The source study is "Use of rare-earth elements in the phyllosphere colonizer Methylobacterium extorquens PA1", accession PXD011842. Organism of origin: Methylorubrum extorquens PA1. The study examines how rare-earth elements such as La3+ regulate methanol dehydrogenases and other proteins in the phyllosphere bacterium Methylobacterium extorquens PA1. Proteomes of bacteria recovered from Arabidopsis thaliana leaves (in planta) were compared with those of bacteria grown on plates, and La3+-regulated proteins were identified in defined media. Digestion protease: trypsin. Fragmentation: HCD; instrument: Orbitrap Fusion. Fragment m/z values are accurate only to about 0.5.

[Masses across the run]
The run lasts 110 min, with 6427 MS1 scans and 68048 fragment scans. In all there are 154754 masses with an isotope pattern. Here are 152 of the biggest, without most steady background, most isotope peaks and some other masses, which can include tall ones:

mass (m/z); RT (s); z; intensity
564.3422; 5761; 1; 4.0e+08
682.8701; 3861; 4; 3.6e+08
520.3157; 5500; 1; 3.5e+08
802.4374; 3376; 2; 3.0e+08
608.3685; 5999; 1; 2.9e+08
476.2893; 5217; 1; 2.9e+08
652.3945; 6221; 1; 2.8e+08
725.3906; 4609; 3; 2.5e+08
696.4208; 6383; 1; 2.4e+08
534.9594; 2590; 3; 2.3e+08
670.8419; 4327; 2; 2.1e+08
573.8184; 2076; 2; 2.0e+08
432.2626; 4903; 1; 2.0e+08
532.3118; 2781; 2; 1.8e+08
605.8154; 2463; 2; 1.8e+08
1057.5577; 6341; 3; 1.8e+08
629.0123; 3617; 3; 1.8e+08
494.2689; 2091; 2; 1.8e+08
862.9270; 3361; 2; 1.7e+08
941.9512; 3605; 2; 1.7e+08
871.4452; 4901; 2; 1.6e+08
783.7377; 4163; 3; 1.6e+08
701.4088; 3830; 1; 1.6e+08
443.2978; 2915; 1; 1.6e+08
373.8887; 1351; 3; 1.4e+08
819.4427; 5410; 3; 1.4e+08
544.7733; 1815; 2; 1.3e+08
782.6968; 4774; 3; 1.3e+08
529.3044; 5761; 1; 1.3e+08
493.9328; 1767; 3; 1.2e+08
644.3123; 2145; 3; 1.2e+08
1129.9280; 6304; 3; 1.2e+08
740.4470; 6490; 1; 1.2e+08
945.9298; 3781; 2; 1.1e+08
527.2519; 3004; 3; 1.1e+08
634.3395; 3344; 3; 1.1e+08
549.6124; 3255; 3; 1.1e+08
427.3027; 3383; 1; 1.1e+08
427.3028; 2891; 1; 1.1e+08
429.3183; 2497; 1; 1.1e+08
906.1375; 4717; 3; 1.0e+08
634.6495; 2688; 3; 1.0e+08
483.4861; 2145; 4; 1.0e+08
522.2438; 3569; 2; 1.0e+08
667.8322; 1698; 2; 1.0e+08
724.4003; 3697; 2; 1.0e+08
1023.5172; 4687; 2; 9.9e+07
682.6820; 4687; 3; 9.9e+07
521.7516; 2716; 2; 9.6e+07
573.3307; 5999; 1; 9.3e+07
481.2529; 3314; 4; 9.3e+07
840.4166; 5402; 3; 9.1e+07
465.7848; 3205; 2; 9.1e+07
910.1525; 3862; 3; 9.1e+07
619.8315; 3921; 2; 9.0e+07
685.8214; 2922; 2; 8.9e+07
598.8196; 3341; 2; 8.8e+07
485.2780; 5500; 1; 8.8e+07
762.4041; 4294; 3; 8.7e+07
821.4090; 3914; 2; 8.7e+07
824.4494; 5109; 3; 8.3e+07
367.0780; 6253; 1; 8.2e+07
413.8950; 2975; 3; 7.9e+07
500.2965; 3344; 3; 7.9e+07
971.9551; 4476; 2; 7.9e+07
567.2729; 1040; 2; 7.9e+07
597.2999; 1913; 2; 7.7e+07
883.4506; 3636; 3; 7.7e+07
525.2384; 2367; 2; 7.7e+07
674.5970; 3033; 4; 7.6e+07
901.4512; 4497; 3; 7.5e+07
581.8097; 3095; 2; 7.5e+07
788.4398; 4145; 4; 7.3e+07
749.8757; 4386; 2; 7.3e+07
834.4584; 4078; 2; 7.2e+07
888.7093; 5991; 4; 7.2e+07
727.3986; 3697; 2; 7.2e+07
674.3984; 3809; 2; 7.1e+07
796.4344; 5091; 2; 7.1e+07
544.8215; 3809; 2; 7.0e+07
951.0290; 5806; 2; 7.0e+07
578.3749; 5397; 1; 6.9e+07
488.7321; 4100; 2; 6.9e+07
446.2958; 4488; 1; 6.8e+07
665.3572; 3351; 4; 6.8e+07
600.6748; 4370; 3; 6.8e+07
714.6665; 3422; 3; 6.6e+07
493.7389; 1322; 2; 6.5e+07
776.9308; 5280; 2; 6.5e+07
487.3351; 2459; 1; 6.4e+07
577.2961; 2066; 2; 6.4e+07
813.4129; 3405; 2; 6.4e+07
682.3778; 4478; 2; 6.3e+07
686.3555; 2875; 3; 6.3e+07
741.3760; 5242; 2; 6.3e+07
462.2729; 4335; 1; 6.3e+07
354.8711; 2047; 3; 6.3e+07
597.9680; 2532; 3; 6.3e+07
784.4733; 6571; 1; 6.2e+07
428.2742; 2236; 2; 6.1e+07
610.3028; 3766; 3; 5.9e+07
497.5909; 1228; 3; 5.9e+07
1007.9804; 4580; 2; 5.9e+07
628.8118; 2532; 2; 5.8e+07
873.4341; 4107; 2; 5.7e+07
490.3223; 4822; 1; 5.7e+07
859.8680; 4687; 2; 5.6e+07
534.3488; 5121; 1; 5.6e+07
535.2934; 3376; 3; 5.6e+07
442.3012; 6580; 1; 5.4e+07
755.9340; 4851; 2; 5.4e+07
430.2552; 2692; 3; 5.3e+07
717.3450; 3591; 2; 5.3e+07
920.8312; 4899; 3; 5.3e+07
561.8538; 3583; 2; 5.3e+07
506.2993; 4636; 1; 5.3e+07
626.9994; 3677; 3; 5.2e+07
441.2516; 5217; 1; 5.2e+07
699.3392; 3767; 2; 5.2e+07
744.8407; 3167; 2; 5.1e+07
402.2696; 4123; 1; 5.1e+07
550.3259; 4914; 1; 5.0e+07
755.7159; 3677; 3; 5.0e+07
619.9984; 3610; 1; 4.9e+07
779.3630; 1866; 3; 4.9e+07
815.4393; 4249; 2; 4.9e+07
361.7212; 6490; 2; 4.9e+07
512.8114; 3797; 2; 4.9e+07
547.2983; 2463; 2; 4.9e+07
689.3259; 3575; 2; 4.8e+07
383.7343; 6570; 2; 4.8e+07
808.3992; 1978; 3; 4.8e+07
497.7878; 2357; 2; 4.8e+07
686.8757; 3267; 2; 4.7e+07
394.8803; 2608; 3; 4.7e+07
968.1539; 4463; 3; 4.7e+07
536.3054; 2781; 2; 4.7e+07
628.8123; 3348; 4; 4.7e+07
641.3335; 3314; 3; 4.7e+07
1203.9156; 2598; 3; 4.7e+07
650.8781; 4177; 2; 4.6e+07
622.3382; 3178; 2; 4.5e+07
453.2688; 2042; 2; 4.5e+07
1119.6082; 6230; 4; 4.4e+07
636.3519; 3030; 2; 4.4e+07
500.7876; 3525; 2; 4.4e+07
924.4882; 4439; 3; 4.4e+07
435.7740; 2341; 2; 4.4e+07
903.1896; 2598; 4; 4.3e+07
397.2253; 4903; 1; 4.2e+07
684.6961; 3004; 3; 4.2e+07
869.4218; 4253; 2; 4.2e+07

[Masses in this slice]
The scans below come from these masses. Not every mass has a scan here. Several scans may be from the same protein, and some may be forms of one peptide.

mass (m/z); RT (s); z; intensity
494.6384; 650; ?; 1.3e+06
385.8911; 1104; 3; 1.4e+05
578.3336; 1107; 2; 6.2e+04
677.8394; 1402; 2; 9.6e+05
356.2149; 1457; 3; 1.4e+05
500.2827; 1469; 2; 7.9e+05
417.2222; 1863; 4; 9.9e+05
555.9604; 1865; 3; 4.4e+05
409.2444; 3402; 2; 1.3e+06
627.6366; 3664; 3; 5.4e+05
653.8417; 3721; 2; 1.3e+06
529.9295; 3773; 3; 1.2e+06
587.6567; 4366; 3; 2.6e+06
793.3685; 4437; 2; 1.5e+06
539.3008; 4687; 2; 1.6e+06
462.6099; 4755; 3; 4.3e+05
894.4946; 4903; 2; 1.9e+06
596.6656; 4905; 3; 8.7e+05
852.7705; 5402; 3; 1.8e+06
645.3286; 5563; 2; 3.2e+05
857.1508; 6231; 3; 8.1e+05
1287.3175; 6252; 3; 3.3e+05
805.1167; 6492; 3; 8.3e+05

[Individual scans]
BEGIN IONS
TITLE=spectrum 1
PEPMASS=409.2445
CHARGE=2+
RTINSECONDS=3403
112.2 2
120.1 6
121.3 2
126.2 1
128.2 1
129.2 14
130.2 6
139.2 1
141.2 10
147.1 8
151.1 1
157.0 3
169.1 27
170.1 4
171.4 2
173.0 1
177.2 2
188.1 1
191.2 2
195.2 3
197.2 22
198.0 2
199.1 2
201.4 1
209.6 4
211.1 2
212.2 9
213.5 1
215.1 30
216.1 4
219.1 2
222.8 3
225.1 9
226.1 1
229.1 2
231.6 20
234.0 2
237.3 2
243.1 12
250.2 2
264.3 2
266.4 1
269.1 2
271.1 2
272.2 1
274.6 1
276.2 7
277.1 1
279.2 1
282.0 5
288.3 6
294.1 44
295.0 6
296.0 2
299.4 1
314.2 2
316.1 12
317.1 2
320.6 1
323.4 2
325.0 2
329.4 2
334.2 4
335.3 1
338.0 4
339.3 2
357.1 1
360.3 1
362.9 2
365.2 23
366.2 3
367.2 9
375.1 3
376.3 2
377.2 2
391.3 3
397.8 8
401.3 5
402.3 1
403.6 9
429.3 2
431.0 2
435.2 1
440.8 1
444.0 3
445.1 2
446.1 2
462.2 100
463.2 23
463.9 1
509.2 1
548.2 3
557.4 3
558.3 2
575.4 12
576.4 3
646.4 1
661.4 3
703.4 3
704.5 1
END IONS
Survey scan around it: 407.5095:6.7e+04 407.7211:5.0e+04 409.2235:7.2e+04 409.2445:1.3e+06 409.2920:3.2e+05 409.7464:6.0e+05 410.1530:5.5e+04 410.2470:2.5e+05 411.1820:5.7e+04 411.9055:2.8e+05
Annotated peaks: 147.1 -> y1 | 294.1 -> y2 | 365.2 -> y3 | 462.2 -> y4 | 231.6 -> y4^2+ | 575.4 -> y5 | 243.1 -> b2 | 276.2 -> y2-H2O | 225.1 -> b2-H2O | 215.1 -> a2 | 120.1 -> Imm-F | 366.2 -> y3 13C | 463.2 -> y4 13C | 576.4 -> y5 13C
ID: ELLPAFK, 99%
Source protein: Putative alkanesulfonate monooxygenase (TK0001_4964, A0A2N9AW29, Methylorubrum extorquens)

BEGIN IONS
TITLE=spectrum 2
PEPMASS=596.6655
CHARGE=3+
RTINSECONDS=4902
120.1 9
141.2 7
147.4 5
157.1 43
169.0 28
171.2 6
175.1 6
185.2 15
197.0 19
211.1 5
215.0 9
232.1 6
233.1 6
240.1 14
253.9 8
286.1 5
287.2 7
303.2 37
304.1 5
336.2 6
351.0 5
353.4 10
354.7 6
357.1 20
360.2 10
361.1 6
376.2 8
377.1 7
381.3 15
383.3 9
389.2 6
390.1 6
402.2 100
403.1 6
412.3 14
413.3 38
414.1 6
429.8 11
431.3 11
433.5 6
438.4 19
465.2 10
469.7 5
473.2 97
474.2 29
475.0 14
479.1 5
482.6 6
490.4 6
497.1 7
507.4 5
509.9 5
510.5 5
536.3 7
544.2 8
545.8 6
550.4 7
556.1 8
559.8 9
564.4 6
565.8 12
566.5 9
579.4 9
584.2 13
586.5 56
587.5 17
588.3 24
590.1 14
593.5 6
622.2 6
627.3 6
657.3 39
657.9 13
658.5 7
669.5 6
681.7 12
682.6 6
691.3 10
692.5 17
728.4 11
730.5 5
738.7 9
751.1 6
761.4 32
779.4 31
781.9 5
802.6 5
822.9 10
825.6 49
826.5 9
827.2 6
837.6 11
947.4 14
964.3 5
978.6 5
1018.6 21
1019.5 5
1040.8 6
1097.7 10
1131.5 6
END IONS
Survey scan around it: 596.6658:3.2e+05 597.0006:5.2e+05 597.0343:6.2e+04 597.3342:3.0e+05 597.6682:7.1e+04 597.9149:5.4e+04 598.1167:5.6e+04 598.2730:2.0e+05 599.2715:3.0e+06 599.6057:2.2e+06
Annotated peaks: 175.1 -> y1 | 232.1 -> y2 | 303.2 -> y3 | 402.2 -> y4 | 473.2 -> y5 | 586.5 -> y6 | 657.3 -> y7 | 728.4 -> y8 | 825.6 -> y9 | 413.3 -> y9^2+ | 1097.7 -> y13 | 802.6 -> y17^2+ | 185.2 -> b2 | 381.3 -> b4 | 691.3 -> b6 | 566.5 -> b12^2+ | 658.5 -> b14^2+ | 779.4 -> b17^2+ | 286.1 -> y3-NH3 | 730.5 -> b7-H2O | 429.8 -> b9-H2O^2+ | 157.1 -> a2 or y1-H2O | 120.1 -> Imm-F | 403.1 -> y4 13C | 474.2 -> y5 13C | 587.5 -> y6 13C | 826.5 -> y9 13C
ID: AIPVYFGGASPAALAVAGR, 99%
Source protein: Putative alkanesulfonate monooxygenase (TK0001_4964, A0A2N9AW29, Methylorubrum extorquens)

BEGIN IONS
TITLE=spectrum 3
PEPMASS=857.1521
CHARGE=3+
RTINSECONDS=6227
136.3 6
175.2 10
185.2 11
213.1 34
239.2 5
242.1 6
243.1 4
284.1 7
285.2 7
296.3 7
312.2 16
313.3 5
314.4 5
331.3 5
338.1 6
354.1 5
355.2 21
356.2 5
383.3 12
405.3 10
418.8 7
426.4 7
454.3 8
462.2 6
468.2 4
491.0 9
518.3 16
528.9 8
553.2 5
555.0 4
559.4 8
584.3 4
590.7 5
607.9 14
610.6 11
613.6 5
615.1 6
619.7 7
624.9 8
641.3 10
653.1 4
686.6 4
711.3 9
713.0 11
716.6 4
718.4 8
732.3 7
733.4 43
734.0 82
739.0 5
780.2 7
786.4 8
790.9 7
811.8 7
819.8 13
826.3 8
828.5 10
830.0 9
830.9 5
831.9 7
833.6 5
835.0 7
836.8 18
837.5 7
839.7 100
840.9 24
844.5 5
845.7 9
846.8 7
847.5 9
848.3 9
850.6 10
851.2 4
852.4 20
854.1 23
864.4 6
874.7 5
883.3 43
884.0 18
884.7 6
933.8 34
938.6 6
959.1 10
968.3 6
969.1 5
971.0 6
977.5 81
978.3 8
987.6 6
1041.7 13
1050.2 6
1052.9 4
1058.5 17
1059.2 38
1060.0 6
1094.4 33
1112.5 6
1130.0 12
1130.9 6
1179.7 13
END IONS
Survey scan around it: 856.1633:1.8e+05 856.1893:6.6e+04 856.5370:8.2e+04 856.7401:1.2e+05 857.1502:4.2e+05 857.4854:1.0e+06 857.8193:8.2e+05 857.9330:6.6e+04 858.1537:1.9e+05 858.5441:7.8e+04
Annotated peaks: 175.2 -> y1 | 331.3 -> y2 | 733.4 -> y14^2+ | 839.7 -> y16^2+ | 883.3 -> y17^2+ | 933.8 -> y18^2+ | 977.5 -> y19^2+ | 1058.5 -> y20^2+ | 1094.4 -> y21^2+ | 1130.0 -> y22^2+ | 213.1 -> b2 | 312.2 -> b3 | 383.3 -> b4 | 454.3 -> b5 | 185.2 -> a2 | 355.2 -> a4
ID: VLVAAYSTSPDPLLIAAEIAAATRR, 99%
Source protein: Putative alkanesulfonate monooxygenase (TK0001_4964, A0A2N9AW29, Methylorubrum extorquens)

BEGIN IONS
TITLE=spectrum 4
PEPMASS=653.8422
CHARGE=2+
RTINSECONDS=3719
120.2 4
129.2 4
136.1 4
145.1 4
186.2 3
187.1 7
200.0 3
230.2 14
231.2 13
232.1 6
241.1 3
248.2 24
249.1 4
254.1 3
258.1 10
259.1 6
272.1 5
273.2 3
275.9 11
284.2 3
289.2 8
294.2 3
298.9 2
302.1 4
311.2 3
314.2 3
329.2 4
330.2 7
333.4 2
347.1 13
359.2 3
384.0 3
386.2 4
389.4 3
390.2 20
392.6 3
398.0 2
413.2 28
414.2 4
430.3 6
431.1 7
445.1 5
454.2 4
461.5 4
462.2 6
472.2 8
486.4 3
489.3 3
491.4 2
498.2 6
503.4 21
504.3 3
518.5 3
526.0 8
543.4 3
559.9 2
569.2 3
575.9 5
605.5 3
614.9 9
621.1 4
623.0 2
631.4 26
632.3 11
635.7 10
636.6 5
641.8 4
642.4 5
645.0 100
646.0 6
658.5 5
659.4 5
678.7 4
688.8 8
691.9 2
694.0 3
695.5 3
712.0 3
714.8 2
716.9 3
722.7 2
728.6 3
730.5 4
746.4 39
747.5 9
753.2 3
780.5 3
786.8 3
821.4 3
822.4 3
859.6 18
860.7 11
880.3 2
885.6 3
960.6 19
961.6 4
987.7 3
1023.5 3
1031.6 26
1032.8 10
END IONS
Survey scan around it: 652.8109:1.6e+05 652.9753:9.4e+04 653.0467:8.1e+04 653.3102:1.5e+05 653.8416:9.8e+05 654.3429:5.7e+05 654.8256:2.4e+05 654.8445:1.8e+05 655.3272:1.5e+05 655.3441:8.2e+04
Annotated peaks: 289.2 -> y3 | 390.2 -> y4 | 503.4 -> y5 | 631.4 -> y6 | 746.4 -> y7 | 859.6 -> y8 | 960.6 -> y9 | 1031.6 -> y10 | 347.1 -> b3 | 258.1 -> b2-H2O | 329.2 -> b3-H2O | 330.2 -> b3-NH3 | 543.4 -> b5-H2O | 248.2 -> a2 | 645.0 -> prec-H2O^2+ | 120.2 -> Imm-F | 504.3 -> y5 13C | 632.3 -> y6 13C | 747.5 -> y7 13C | 860.7 -> y8 13C | 961.6 -> y9 13C | 1032.8 -> y10 13C
ID: QFATLDQLTGGR, 99%
Source protein: Putative alkanesulfonate monooxygenase (TK0001_4964, A0A2N9AW29, Methylorubrum extorquens)

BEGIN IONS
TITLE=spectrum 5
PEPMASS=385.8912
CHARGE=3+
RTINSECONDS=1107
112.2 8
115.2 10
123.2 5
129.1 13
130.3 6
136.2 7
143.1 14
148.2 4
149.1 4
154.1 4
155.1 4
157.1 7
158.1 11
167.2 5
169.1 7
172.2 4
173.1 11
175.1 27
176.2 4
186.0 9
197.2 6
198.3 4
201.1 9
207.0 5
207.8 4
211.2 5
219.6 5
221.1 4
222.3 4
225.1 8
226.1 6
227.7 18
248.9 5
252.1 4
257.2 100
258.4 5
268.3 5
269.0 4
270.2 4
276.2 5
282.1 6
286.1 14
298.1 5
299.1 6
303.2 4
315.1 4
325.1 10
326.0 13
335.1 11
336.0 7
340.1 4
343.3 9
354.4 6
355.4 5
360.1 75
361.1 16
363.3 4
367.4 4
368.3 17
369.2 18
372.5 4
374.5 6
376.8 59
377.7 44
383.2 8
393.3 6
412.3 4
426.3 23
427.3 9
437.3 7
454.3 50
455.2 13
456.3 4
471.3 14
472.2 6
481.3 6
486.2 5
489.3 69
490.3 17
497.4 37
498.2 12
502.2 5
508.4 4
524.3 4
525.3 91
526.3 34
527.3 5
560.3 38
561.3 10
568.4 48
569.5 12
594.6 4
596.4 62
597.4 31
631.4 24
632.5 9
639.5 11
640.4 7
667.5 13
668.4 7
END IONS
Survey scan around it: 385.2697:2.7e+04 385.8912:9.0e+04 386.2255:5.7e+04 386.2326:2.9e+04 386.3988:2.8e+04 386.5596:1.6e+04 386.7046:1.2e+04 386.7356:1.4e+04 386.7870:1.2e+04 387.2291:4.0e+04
Annotated peaks: 175.1 -> y1 | 303.2 -> y2 | 360.1 -> y3 | 489.3 -> y4 | 560.3 -> y5 | 631.4 -> y6 | 270.2 -> b2 | 383.2 -> b3 | 454.3 -> b4 | 227.7 -> b4^2+ | 525.3 -> b5 | 596.4 -> b6 | 667.5 -> b7 | 158.1 -> y1-NH3 | 129.1 -> a1 | 426.3 -> a4 | 361.1 -> y3 13C | 455.2 -> b4 13C | 490.3 -> y4 13C | 526.3 -> b5 13C | 561.3 -> y5 13C | 597.4 -> b6 13C | 632.5 -> y6 13C | 668.4 -> b7 13C
ID: RLLAAAAEGQR, 99%
Source protein: Putative alkanesulfonate monooxygenase (TK0001_4964, A0A2N9AW29, Methylorubrum extorquens)

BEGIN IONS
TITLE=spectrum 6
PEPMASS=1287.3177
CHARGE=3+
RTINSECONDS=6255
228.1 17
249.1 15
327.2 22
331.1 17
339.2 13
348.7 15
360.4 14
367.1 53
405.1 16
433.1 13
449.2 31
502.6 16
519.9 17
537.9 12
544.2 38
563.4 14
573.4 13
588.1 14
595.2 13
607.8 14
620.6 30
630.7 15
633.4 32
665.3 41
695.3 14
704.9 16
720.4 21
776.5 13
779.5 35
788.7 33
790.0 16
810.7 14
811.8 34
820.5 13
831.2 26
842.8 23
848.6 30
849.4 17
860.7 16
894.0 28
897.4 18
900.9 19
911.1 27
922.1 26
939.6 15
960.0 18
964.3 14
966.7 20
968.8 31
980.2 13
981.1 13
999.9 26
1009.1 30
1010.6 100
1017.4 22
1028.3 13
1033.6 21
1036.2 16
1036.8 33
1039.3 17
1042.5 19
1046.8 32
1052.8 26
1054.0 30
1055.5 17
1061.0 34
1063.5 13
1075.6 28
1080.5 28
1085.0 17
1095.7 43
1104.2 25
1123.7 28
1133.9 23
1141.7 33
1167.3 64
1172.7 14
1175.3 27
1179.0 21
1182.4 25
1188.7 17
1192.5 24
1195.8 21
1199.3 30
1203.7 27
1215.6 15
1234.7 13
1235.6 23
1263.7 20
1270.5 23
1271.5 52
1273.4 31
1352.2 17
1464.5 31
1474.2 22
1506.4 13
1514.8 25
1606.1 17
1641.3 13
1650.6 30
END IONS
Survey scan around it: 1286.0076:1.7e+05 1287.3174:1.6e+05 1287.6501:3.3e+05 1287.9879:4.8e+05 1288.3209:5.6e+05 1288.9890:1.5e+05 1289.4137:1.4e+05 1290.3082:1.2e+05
Annotated peaks: no ion series assigned
ID: unknown

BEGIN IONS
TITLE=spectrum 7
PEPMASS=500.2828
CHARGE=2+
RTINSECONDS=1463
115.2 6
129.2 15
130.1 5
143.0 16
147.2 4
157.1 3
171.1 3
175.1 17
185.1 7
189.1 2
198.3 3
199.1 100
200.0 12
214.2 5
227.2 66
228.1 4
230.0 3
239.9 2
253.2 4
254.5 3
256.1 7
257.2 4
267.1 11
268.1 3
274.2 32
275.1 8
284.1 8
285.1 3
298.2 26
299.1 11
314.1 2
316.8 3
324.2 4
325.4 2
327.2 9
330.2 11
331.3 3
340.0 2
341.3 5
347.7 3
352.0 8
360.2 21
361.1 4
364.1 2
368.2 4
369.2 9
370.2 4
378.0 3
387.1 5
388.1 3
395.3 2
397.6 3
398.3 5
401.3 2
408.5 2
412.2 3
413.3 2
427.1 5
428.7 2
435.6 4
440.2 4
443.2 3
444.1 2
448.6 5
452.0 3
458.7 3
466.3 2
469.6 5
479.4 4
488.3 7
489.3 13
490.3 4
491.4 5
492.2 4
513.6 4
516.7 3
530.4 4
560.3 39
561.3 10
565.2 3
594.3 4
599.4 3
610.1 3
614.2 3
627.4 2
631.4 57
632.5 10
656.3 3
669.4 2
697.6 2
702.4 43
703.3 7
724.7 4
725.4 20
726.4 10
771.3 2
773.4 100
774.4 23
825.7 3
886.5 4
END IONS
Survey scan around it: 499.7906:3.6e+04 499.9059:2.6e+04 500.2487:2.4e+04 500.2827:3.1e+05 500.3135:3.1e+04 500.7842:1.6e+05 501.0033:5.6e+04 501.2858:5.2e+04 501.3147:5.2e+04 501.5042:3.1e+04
Compared with scan 5, the neutral mass is about 156.10 Da lighter. The peaks in common include scan 5's y1, y3, y4, y5 and y6. Moved by the same mass: scan 5's b3 to 227.2 (b2 here), b4 to 298.2 (b3 here), b5 to 369.2 (b4 here).
Annotated peaks: 175.1 -> y1 | 360.2 -> y3 | 489.3 -> y4 | 560.3 -> y5 | 631.4 -> y6 | 702.4 -> y7 | 773.4 -> y8 | 886.5 -> y9 | 227.2 -> b2 | 298.2 -> b3 | 369.2 -> b4 | 157.1 -> y1-H2O | 199.1 -> a2 | 341.3 -> a4 | 361.1 -> y3 13C | 490.3 -> y4 13C | 561.3 -> y5 13C | 632.5 -> y6 13C | 703.3 -> y7 13C | 774.4 -> y8 13C
ID: LLAAAAEGQR, 99%
Source protein: Putative alkanesulfonate monooxygenase (TK0001_4964, A0A2N9AW29, Methylorubrum extorquens)

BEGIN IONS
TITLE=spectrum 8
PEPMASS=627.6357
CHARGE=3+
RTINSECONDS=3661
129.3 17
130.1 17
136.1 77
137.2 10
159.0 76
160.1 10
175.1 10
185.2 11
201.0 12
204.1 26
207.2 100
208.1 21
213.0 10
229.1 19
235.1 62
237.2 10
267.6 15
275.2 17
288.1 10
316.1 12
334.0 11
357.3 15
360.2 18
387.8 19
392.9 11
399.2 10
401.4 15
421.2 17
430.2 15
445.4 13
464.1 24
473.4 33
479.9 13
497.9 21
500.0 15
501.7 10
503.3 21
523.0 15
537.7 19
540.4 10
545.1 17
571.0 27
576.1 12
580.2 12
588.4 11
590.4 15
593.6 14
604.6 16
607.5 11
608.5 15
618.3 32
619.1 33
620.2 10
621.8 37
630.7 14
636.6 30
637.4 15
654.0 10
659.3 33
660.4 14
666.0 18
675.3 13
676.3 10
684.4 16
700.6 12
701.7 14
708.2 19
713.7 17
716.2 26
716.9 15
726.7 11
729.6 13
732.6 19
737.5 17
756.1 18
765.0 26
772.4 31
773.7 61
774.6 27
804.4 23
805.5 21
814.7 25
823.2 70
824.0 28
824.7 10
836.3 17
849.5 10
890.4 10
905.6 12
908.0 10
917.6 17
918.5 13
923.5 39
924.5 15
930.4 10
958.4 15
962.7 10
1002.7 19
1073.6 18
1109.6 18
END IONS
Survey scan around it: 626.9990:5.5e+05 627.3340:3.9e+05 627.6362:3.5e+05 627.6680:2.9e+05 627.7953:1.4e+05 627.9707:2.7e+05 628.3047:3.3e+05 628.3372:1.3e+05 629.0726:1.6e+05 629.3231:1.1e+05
Annotated peaks: 175.1 -> y1 | 473.4 -> y4 | 737.5 -> y6 | 923.5 -> y8 | 1109.6 -> y9 | 659.3 -> b6 | 772.4 -> b7 | 958.4 -> b8 | 479.9 -> b8^2+ | 804.4 -> b14^2+ | 618.3 -> y5-H2O | 621.8 -> prec-H2O^3+ | 136.1 -> Imm-Y | 159.0 -> Imm-W | 660.4 -> b6 13C | 924.5 -> y8 13C
ID: HADTYALWGETYAQVR, 80% or anything else, 20%
Source protein: Putative alkanesulfonate monooxygenase (TK0001_4964, A0A2N9AW29, Methylorubrum extorquens), if the peptide is right

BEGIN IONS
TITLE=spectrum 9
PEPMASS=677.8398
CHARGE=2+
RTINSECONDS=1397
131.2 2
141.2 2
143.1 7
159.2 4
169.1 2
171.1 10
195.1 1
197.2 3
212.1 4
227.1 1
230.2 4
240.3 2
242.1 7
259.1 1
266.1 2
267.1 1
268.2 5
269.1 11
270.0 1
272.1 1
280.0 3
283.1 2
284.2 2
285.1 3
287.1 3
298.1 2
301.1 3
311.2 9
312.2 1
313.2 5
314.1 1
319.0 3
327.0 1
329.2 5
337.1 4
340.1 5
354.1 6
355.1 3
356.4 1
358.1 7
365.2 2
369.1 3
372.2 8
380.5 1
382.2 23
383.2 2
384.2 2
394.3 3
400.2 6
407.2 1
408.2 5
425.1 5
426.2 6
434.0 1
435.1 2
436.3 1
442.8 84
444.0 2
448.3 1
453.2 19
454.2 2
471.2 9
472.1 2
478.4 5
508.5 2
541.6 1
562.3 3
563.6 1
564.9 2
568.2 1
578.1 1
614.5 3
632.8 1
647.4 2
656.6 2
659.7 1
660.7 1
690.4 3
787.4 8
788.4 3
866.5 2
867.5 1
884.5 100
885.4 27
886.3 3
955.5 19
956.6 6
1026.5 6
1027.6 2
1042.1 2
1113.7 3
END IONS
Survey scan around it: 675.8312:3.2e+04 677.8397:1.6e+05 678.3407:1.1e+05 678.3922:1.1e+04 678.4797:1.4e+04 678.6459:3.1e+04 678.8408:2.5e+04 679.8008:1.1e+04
Annotated peaks: 319.0 -> y3 | 562.3 -> y5 | 690.4 -> y6 | 787.4 -> y7 | 394.3 -> y7^2+ | 884.5 -> y8 | 442.8 -> y8^2+ | 955.5 -> y9 | 478.4 -> y9^2+ | 1026.5 -> y10 | 1113.7 -> y11 | 171.1 -> b2 | 242.1 -> b3 | 329.2 -> b4 | 400.2 -> b5 | 471.2 -> b6 | 866.5 -> y8-H2O | 311.2 -> b4-H2O | 382.2 -> b5-H2O | 453.2 -> b6-H2O | 143.1 -> a2 | 372.2 -> a5 | 383.2 -> b5-H2O 13C | 454.2 -> b6-H2O 13C | 472.1 -> b6 13C | 788.4 -> y7 13C | 885.4 -> y8 13C | 956.6 -> y9 13C | 1027.6 -> y10 13C
ID: GLASAAPPQNEGSR, 99%
Source protein: Putative alkanesulfonate monooxygenase (TK0001_4964, A0A2N9AW29, Methylorubrum extorquens)

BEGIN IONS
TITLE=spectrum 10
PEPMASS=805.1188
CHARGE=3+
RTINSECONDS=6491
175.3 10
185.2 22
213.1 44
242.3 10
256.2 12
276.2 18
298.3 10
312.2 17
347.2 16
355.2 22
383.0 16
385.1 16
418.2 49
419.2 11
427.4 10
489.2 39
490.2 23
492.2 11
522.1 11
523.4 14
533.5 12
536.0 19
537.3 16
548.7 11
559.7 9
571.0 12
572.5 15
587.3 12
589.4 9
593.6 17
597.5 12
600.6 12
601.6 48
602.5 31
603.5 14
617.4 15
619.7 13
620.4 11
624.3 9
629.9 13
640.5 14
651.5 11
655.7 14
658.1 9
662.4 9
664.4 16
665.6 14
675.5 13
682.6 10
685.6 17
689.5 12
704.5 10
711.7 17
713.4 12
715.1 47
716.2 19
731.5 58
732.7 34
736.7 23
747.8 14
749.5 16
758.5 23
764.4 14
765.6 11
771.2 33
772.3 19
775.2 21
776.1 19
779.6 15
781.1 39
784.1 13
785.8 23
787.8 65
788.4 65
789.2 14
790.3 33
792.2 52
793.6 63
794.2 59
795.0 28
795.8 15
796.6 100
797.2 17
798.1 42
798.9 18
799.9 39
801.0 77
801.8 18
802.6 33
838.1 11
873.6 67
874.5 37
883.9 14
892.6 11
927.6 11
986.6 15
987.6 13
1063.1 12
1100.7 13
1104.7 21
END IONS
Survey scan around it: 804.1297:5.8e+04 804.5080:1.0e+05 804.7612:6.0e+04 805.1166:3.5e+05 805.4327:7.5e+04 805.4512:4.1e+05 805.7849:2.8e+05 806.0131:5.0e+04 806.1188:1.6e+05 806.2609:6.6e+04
Compared with scan 3, this peptide measures about 156.10 Da lighter. The peaks in common include that scan's b2, b3 and y1. Moved by the same mass, divided by the ion's charge: scan 3's y14^2+ to 655.7 (y13^2+ here).
Annotated peaks: 175.3 -> y1 | 276.2 -> y2 | 347.2 -> y3 | 418.2 -> y4 | 489.2 -> y5 | 731.5 -> y7 | 802.6 -> y8 | 873.6 -> y9 | 986.6 -> y10 | 655.7 -> y13^2+ | 213.1 -> b2 | 312.2 -> b3 | 617.4 -> b6 | 704.5 -> b7 | 892.6 -> b9 | 1104.7 -> b11 | 601.6 -> b12^2+ | 658.1 -> b13^2+ | 771.2 -> b15^2+ | 185.2 -> a2 | 419.2 -> y4 13C | 874.5 -> y9 13C
ID: VLVAAYSTSPDPLLIAAEIAAATR, 99%
Source protein: Putative alkanesulfonate monooxygenase (TK0001_4964, A0A2N9AW29, Methylorubrum extorquens)

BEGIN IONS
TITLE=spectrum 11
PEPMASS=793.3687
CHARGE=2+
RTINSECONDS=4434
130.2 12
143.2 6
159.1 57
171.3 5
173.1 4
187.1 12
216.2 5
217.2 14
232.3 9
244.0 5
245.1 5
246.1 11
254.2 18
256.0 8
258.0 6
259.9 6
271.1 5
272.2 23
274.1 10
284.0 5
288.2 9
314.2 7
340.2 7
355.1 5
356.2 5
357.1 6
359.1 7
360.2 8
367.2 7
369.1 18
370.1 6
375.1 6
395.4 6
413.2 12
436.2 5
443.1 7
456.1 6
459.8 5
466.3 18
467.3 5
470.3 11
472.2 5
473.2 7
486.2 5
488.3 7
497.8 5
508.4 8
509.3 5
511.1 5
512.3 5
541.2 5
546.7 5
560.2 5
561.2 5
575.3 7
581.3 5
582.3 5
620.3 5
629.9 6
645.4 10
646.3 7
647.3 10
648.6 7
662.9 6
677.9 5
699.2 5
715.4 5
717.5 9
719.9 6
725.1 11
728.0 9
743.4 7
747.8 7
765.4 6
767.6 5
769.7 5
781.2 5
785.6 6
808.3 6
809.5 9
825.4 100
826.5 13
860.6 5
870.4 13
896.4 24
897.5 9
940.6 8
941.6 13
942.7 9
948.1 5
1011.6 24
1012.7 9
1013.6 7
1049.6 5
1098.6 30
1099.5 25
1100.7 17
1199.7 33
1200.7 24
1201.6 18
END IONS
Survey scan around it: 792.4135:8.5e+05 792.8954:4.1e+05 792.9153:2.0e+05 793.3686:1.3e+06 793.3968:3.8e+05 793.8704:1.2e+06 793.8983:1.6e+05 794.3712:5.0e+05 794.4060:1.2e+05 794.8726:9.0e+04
Annotated peaks: 232.3 -> y2 | 466.3 -> y4 | 581.3 -> y5 | 825.4 -> y7 | 413.2 -> y7^2+ | 896.4 -> y8 | 1011.6 -> y9 | 1098.6 -> y10 | 1199.7 -> y11 | 488.3 -> b4 | 575.3 -> b5 | 369.1 -> b3-H2O | 470.3 -> b4-H2O | 743.4 -> b7-H2O | 173.1 -> a2 | 159.1 -> Imm-W | 370.1 -> b3-H2O 13C | 467.3 -> y4 13C | 826.5 -> y7 13C | 897.5 -> y8 13C | 1012.7 -> y9 13C | 1099.5 -> y10 13C | 1200.7 -> y11 13C
ID: LSWTSDAPFDYAGR, 99%
Source protein: Putative alkanesulfonate monooxygenase (TK0001_4964, A0A2N9AW29, Methylorubrum extorquens)

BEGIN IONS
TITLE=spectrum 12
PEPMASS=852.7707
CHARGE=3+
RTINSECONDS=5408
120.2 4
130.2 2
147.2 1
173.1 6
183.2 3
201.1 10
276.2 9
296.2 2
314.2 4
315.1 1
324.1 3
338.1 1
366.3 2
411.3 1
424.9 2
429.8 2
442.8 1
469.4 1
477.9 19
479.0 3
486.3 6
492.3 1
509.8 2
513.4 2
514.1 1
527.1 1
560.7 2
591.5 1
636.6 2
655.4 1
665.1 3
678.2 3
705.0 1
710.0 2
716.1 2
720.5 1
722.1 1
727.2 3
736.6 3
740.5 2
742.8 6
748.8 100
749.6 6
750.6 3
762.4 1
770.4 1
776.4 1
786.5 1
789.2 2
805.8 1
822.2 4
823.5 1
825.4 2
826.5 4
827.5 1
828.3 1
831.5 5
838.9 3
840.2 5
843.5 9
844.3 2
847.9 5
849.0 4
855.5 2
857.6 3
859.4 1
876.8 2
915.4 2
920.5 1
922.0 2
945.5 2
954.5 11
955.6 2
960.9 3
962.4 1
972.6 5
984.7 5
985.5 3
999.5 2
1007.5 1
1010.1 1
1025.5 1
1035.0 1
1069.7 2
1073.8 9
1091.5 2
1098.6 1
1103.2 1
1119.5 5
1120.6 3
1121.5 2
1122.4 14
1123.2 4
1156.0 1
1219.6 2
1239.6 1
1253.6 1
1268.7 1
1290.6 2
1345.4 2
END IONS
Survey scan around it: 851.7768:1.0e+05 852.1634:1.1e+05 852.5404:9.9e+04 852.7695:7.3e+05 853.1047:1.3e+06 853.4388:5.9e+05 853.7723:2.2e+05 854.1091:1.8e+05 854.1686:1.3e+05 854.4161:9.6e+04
Annotated peaks: 276.2 -> y2 | 954.5 -> y8 | 477.9 -> y8^2+ | 513.4 -> y9^2+ | 665.1 -> y12^2+ | 1073.8 -> y19^2+ | 1122.4 -> y20^2+ | 748.8 -> y20^3+ | 201.1 -> b2 | 314.2 -> b3 | 183.2 -> b2-H2O | 173.1 -> a2 | 120.2 -> Imm-F | 955.6 -> y8 13C
ID: SLLPPETTEFIGFVAPHEVSETR, 99%
Source protein: Putative alkanesulfonate monooxygenase (TK0001_4964, A0A2N9AW29, Methylorubrum extorquens)

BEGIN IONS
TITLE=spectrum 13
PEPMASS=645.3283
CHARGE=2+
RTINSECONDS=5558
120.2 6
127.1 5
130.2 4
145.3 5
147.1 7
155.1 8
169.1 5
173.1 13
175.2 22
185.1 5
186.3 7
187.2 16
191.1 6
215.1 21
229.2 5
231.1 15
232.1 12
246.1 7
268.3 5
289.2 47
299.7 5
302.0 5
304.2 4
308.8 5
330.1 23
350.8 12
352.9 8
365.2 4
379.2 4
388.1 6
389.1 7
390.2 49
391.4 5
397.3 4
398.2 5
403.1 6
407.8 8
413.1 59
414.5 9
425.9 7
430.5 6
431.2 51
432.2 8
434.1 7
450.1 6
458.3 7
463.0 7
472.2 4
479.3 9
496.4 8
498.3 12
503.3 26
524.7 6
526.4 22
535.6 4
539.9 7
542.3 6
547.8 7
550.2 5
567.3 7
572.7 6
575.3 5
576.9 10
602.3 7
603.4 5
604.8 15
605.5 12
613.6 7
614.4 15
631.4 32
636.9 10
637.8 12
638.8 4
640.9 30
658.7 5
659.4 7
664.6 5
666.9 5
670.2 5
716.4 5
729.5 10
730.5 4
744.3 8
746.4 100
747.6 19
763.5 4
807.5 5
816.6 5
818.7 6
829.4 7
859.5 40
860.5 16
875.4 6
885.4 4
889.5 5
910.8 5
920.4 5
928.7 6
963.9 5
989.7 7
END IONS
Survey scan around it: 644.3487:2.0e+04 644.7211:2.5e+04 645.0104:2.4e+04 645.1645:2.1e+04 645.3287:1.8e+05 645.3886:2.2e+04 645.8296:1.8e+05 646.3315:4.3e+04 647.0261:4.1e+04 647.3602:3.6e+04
Relative to scan 4, this peptide measures about 17.03 Da lighter. The peaks in common include scan 4's y3, y4, y5, y6, y7 and y8. Moved by the same mass: that scan's b3 to 330.1.
Annotated peaks: 175.2 -> y1 | 289.2 -> y3 | 390.2 -> y4 | 503.3 -> y5 | 631.4 -> y6 | 746.4 -> y7 | 859.5 -> y8 | 330.1 -> b3 | 431.2 -> b4 | 659.4 -> b6 | 215.1 -> y2-NH3 | 614.4 -> y6-NH3 | 413.1 -> b4-H2O | 526.4 -> b5-H2O | 231.1 -> a2 | 120.2 -> Imm-F | 432.2 -> b4 13C | 747.6 -> y7 13C | 860.5 -> y8 13C
ID: [Gln->pyro-Glu]-QFATLDQLTGGR, 99%
Source protein: Putative alkanesulfonate monooxygenase (TK0001_4964, A0A2N9AW29, Methylorubrum extorquens)

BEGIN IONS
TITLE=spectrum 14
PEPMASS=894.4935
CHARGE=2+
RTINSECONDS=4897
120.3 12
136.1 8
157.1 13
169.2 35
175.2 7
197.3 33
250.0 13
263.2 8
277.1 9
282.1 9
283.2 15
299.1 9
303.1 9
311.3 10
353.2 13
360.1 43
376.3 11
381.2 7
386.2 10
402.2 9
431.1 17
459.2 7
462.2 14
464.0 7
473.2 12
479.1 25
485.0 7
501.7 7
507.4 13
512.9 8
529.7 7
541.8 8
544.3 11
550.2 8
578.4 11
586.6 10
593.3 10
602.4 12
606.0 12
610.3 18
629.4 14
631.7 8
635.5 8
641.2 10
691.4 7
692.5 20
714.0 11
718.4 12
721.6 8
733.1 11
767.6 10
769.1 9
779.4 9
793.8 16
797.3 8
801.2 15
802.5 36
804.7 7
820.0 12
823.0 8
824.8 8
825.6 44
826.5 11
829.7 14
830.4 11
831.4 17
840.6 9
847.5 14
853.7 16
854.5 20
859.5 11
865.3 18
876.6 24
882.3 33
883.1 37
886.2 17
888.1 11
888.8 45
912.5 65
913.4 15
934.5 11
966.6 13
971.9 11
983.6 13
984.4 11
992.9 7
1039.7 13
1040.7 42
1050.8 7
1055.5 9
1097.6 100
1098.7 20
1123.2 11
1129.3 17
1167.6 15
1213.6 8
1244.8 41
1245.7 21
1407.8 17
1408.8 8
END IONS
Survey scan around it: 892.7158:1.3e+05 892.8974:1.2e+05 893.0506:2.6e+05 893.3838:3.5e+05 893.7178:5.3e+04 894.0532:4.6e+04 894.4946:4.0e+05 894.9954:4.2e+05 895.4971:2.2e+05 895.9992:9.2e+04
The same neutral mass as scan 2, in a different charge state and at about the same time. Shared peaks include that scan's b6, y1, y4, y6, y9, y13 and y17^2+.
Annotated peaks: 175.2 -> y1 | 402.2 -> y4 | 586.6 -> y6 | 825.6 -> y9 | 912.5 -> y10 | 983.6 -> y11 | 1040.7 -> y12 | 1097.6 -> y13 | 1244.8 -> y14 | 1407.8 -> y15 | 802.5 -> y17^2+ | 691.4 -> b6 | 876.6 -> b9 | 120.3 -> Imm-F | 136.1 -> Imm-Y | 826.5 -> y9 13C | 913.4 -> y10 13C | 1098.7 -> y13 13C | 1245.7 -> y14 13C | 1408.8 -> y15 13C
ID: AIPVYFGGASPAALAVAGR, 99%
Source protein: Putative alkanesulfonate monooxygenase (TK0001_4964, A0A2N9AW29, Methylorubrum extorquens)

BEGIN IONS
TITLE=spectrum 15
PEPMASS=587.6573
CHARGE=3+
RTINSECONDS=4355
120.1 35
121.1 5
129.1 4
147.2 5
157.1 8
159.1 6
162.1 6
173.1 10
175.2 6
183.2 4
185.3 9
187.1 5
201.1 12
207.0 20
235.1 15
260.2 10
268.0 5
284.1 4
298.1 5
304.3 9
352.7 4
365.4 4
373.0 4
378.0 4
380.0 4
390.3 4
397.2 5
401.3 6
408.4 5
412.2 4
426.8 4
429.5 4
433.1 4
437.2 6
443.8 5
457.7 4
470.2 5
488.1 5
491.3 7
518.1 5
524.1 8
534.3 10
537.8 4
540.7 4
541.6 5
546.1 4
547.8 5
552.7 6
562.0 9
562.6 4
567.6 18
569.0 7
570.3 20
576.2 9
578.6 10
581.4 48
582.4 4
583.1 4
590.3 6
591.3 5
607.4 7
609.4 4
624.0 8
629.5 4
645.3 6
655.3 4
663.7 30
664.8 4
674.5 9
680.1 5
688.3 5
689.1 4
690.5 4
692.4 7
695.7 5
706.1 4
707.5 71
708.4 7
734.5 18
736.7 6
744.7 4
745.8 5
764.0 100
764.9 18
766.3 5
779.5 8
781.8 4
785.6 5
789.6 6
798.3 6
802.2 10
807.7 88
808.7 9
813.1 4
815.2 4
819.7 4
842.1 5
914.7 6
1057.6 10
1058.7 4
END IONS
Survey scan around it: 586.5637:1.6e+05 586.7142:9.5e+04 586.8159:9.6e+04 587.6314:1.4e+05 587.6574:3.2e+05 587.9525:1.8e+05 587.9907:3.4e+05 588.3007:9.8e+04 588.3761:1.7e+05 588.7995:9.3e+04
Annotated peaks: 175.2 -> y1 | 304.3 -> y2 | 534.3 -> y4 | 734.5 -> y6 | 1057.6 -> y9 | 707.5 -> y12^2+ | 764.0 -> y13^2+ | 807.7 -> y14^2+ | 235.1 -> b2 | 914.7 -> b8 | 207.0 -> a2 | 663.7 -> y11^2+ or y5 | 120.1 -> Imm-F | 1058.7 -> y9 13C
ID: FSLSLRPILAETEER, 99%
Source protein: Putative alkanesulfonate monooxygenase (TK0001_4964, A0A2N9AW29, Methylorubrum extorquens)

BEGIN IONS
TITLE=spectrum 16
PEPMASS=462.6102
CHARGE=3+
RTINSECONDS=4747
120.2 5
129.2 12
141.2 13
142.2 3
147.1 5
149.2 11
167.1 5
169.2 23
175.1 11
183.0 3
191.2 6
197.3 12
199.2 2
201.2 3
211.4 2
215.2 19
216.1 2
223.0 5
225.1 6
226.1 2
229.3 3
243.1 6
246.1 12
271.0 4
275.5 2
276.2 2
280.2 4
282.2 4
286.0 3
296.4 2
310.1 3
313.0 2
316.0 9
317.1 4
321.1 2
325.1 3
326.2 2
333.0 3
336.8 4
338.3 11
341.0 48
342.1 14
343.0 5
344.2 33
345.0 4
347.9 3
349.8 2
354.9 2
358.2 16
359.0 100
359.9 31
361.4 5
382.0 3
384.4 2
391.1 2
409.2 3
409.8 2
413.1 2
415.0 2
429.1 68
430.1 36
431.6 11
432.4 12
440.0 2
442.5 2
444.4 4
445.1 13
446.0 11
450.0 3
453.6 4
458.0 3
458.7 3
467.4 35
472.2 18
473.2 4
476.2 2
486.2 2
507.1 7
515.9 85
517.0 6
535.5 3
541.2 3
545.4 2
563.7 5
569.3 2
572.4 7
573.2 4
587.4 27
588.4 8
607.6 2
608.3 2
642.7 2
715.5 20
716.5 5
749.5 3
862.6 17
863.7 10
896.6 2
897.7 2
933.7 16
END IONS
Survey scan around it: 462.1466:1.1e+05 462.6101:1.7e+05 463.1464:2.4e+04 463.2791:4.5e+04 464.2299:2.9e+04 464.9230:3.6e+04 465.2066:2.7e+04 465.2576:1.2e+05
Compared with scan 1, this peptide measures about 568.33 Da heavier. Recurring here: scan 1's b2. Moved by the same mass, divided by the ion's charge: that scan's y1 to 715.5 (y6 here), y2 to 862.6 (y7 here), y3 to 933.7 (y8 here), y4^2+ to 515.9 (y9^2+ here).
Annotated peaks: 175.1 -> y1 | 246.1 -> y2 | 472.2 -> y4 | 587.4 -> y5 | 715.5 -> y6 | 358.2 -> y6^2+ | 862.6 -> y7 | 431.6 -> y7^2+ | 933.7 -> y8 | 467.4 -> y8^2+ | 515.9 -> y9^2+ | 344.2 -> y9^3+ | 243.1 -> b2 | 215.2 -> a2 | 338.3 -> b3-H2O or y9-H2O^3+ | 120.2 -> Imm-F | 473.2 -> y4 13C | 588.4 -> y5 13C | 716.5 -> y6 13C | 863.7 -> y7 13C
ID: ELLPAFKDLLAR, 99%
Source protein: Putative alkanesulfonate monooxygenase (TK0001_4964, A0A2N9AW29, Methylorubrum extorquens)

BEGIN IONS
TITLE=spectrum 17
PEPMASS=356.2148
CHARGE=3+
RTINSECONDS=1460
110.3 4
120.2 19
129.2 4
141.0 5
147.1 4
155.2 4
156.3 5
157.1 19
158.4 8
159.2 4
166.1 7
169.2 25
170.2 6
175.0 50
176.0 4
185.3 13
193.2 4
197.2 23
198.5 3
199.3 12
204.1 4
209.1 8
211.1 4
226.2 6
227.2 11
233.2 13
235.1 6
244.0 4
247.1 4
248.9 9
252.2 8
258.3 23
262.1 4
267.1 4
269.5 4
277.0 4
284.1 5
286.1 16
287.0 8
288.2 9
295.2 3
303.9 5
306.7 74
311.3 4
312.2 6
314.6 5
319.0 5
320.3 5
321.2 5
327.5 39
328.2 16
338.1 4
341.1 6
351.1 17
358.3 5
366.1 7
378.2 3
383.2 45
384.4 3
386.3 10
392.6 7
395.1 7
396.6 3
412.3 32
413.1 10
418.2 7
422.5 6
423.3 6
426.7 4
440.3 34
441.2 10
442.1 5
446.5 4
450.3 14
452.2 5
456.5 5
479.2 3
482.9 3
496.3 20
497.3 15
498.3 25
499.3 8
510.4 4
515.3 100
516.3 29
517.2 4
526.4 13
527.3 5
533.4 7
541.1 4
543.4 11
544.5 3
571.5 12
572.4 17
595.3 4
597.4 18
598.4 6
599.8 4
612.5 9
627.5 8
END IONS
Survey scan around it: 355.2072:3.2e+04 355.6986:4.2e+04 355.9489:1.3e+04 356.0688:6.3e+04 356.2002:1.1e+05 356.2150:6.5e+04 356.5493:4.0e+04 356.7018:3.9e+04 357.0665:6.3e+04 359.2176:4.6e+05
Annotated peaks: 175.0 -> y1 | 312.2 -> y2 | 383.2 -> y3 | 496.3 -> y4 | 248.9 -> y4^2+ | 627.5 -> y5 | 440.3 -> b4 | 571.5 -> b5 | 157.1 -> y1-H2O or y2^2+ | 384.4 -> y3 13C | 441.2 -> b4 13C
ID: RIGLMIAHR, 99%
Source protein: Putative alkanesulfonate monooxygenase (TK0001_4964, A0A2N9AW29, Methylorubrum extorquens)

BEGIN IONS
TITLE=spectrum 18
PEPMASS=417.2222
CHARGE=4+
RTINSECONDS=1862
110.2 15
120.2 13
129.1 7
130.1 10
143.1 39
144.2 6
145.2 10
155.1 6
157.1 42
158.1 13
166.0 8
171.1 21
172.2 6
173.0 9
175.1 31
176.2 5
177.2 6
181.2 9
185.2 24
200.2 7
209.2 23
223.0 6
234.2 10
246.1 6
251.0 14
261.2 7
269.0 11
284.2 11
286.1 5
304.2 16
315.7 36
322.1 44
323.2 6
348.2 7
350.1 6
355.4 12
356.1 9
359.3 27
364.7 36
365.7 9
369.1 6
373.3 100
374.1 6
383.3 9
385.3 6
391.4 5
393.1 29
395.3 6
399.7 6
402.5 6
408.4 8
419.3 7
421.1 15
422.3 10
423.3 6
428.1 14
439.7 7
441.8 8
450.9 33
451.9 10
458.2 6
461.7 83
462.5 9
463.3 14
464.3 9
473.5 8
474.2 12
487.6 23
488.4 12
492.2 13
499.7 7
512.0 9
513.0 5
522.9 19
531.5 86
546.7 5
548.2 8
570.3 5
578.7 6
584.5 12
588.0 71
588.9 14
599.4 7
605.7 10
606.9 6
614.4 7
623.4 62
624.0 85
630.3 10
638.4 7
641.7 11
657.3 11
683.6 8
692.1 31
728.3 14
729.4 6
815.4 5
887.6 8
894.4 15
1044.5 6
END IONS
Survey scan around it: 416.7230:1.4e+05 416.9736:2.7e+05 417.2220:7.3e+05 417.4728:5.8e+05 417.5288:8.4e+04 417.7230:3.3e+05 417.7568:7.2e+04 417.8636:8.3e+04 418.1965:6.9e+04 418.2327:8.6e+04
Annotated peaks: 175.1 -> y1 | 246.1 -> y2 | 359.3 -> y3 | 474.2 -> y4 | 630.3 -> y5 | 315.7 -> y5^2+ | 373.3 -> y6^2+ | 487.6 -> y9^2+ | 531.5 -> y10^2+ | 588.0 -> y11^2+ | 623.4 -> y12^2+ | 692.1 -> y13^2+ | 171.1 -> b2 | 284.2 -> b3 | 421.1 -> b4 | 492.2 -> b5 | 157.1 -> y1-H2O | 728.3 -> y6-NH3 | 143.1 -> a2 | 461.7 -> b10^2+ or y13^3+ | 110.2 -> Imm-H | 729.4 -> y6-NH3 13C
ID: VAIHAISGGDDRDLAR, 99%
Source protein: Putative alkanesulfonate monooxygenase (TK0001_4964, A0A2N9AW29, Methylorubrum extorquens)

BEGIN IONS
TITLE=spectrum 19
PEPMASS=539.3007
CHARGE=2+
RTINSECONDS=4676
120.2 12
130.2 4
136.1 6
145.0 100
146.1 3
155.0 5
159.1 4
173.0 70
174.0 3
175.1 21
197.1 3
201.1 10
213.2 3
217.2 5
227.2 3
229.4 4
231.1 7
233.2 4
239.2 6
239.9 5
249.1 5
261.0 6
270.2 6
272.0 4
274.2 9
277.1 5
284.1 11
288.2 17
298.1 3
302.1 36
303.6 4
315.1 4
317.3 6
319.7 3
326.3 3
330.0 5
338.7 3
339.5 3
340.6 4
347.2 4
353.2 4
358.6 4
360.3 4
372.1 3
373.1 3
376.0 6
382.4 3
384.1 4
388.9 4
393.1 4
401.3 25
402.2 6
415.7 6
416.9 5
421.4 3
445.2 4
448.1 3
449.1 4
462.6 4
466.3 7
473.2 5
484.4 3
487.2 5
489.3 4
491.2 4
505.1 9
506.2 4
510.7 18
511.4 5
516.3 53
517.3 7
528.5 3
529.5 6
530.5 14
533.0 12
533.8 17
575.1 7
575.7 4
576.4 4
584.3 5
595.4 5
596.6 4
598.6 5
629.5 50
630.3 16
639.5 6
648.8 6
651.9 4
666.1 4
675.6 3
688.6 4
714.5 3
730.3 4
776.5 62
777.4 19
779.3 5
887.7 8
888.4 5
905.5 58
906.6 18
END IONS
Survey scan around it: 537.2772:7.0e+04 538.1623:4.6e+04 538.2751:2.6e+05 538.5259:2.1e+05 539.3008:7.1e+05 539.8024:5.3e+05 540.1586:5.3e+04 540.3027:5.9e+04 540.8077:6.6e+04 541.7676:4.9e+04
Annotated peaks: 175.1 -> y1 | 288.2 -> y2 | 401.3 -> y3 | 516.3 -> y4 | 629.5 -> y5 | 776.5 -> y6 | 905.5 -> y7 | 173.0 -> b2 | 302.1 -> b3 | 270.2 -> y2-H2O | 155.0 -> b2-H2O | 284.1 -> b3-H2O | 145.0 -> a2 | 274.2 -> a3 | 530.5 -> prec-H2O^2+ | 120.2 -> Imm-F | 402.2 -> y3 13C | 517.3 -> y4 13C | 630.3 -> y5 13C | 777.4 -> y6 13C | 906.6 -> y7 13C
ID: TAEFLDILR, 99%
Source protein: Putative alkanesulfonate monooxygenase (TK0001_4964, A0A2N9AW29, Methylorubrum extorquens)

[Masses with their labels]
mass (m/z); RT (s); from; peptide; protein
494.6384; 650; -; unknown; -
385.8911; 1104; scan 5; RLLAAAAEGQR; Putative alkanesulfonate monooxygenase (A0A2N9AW29)
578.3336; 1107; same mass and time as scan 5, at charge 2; RLLAAAAEGQR; Putative alkanesulfonate monooxygenase (A0A2N9AW29)
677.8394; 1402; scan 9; GLASAAPPQNEGSR; Putative alkanesulfonate monooxygenase (A0A2N9AW29)
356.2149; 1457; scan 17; RIGLMIAHR; Putative alkanesulfonate monooxygenase (A0A2N9AW29)
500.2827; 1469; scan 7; LLAAAAEGQR; Putative alkanesulfonate monooxygenase (A0A2N9AW29)
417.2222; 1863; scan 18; VAIHAISGGDDRDLAR; Putative alkanesulfonate monooxygenase (A0A2N9AW29)
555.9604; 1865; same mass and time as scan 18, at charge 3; VAIHAISGGDDRDLAR; Putative alkanesulfonate monooxygenase (A0A2N9AW29)
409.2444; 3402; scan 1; ELLPAFK; Putative alkanesulfonate monooxygenase (A0A2N9AW29)
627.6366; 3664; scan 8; HADTYALWGETYAQVR (uncertain); Putative alkanesulfonate monooxygenase (A0A2N9AW29), if the peptide is right
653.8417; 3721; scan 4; QFATLDQLTGGR; Putative alkanesulfonate monooxygenase (A0A2N9AW29)
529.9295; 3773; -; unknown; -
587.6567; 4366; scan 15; FSLSLRPILAETEER; Putative alkanesulfonate monooxygenase (A0A2N9AW29)
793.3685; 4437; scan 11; LSWTSDAPFDYAGR; Putative alkanesulfonate monooxygenase (A0A2N9AW29)
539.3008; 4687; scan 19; TAEFLDILR; Putative alkanesulfonate monooxygenase (A0A2N9AW29)
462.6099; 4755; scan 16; ELLPAFKDLLAR; Putative alkanesulfonate monooxygenase (A0A2N9AW29)
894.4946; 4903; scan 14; AIPVYFGGASPAALAVAGR; Putative alkanesulfonate monooxygenase (A0A2N9AW29)
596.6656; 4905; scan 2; AIPVYFGGASPAALAVAGR; Putative alkanesulfonate monooxygenase (A0A2N9AW29)
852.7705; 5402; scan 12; SLLPPETTEFIGFVAPHEVSETR; Putative alkanesulfonate monooxygenase (A0A2N9AW29)
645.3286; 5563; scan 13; [Gln->pyro-Glu]-QFATLDQLTGGR; Putative alkanesulfonate monooxygenase (A0A2N9AW29)
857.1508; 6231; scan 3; VLVAAYSTSPDPLLIAAEIAAATRR; Putative alkanesulfonate monooxygenase (A0A2N9AW29)
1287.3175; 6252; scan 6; unknown; -
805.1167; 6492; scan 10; VLVAAYSTSPDPLLIAAEIAAATR; Putative alkanesulfonate monooxygenase (A0A2N9AW29)

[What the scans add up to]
- Scans 1, 2, 3, 4, 5, 7, 9, 10, 11, 12, 13, 14, 15, 16, 17, 18 and 19: 15 peptides of Putative alkanesulfonate monooxygenase (TK0001_4964, A0A2N9AW29, Methylorubrum extorquens). These scans cover residues 2-24, 51-83, 95-122, 136-158, 174-192, 227-241, 261-285 and 346-357 of its 365 residues. Scan 8 may belong here too.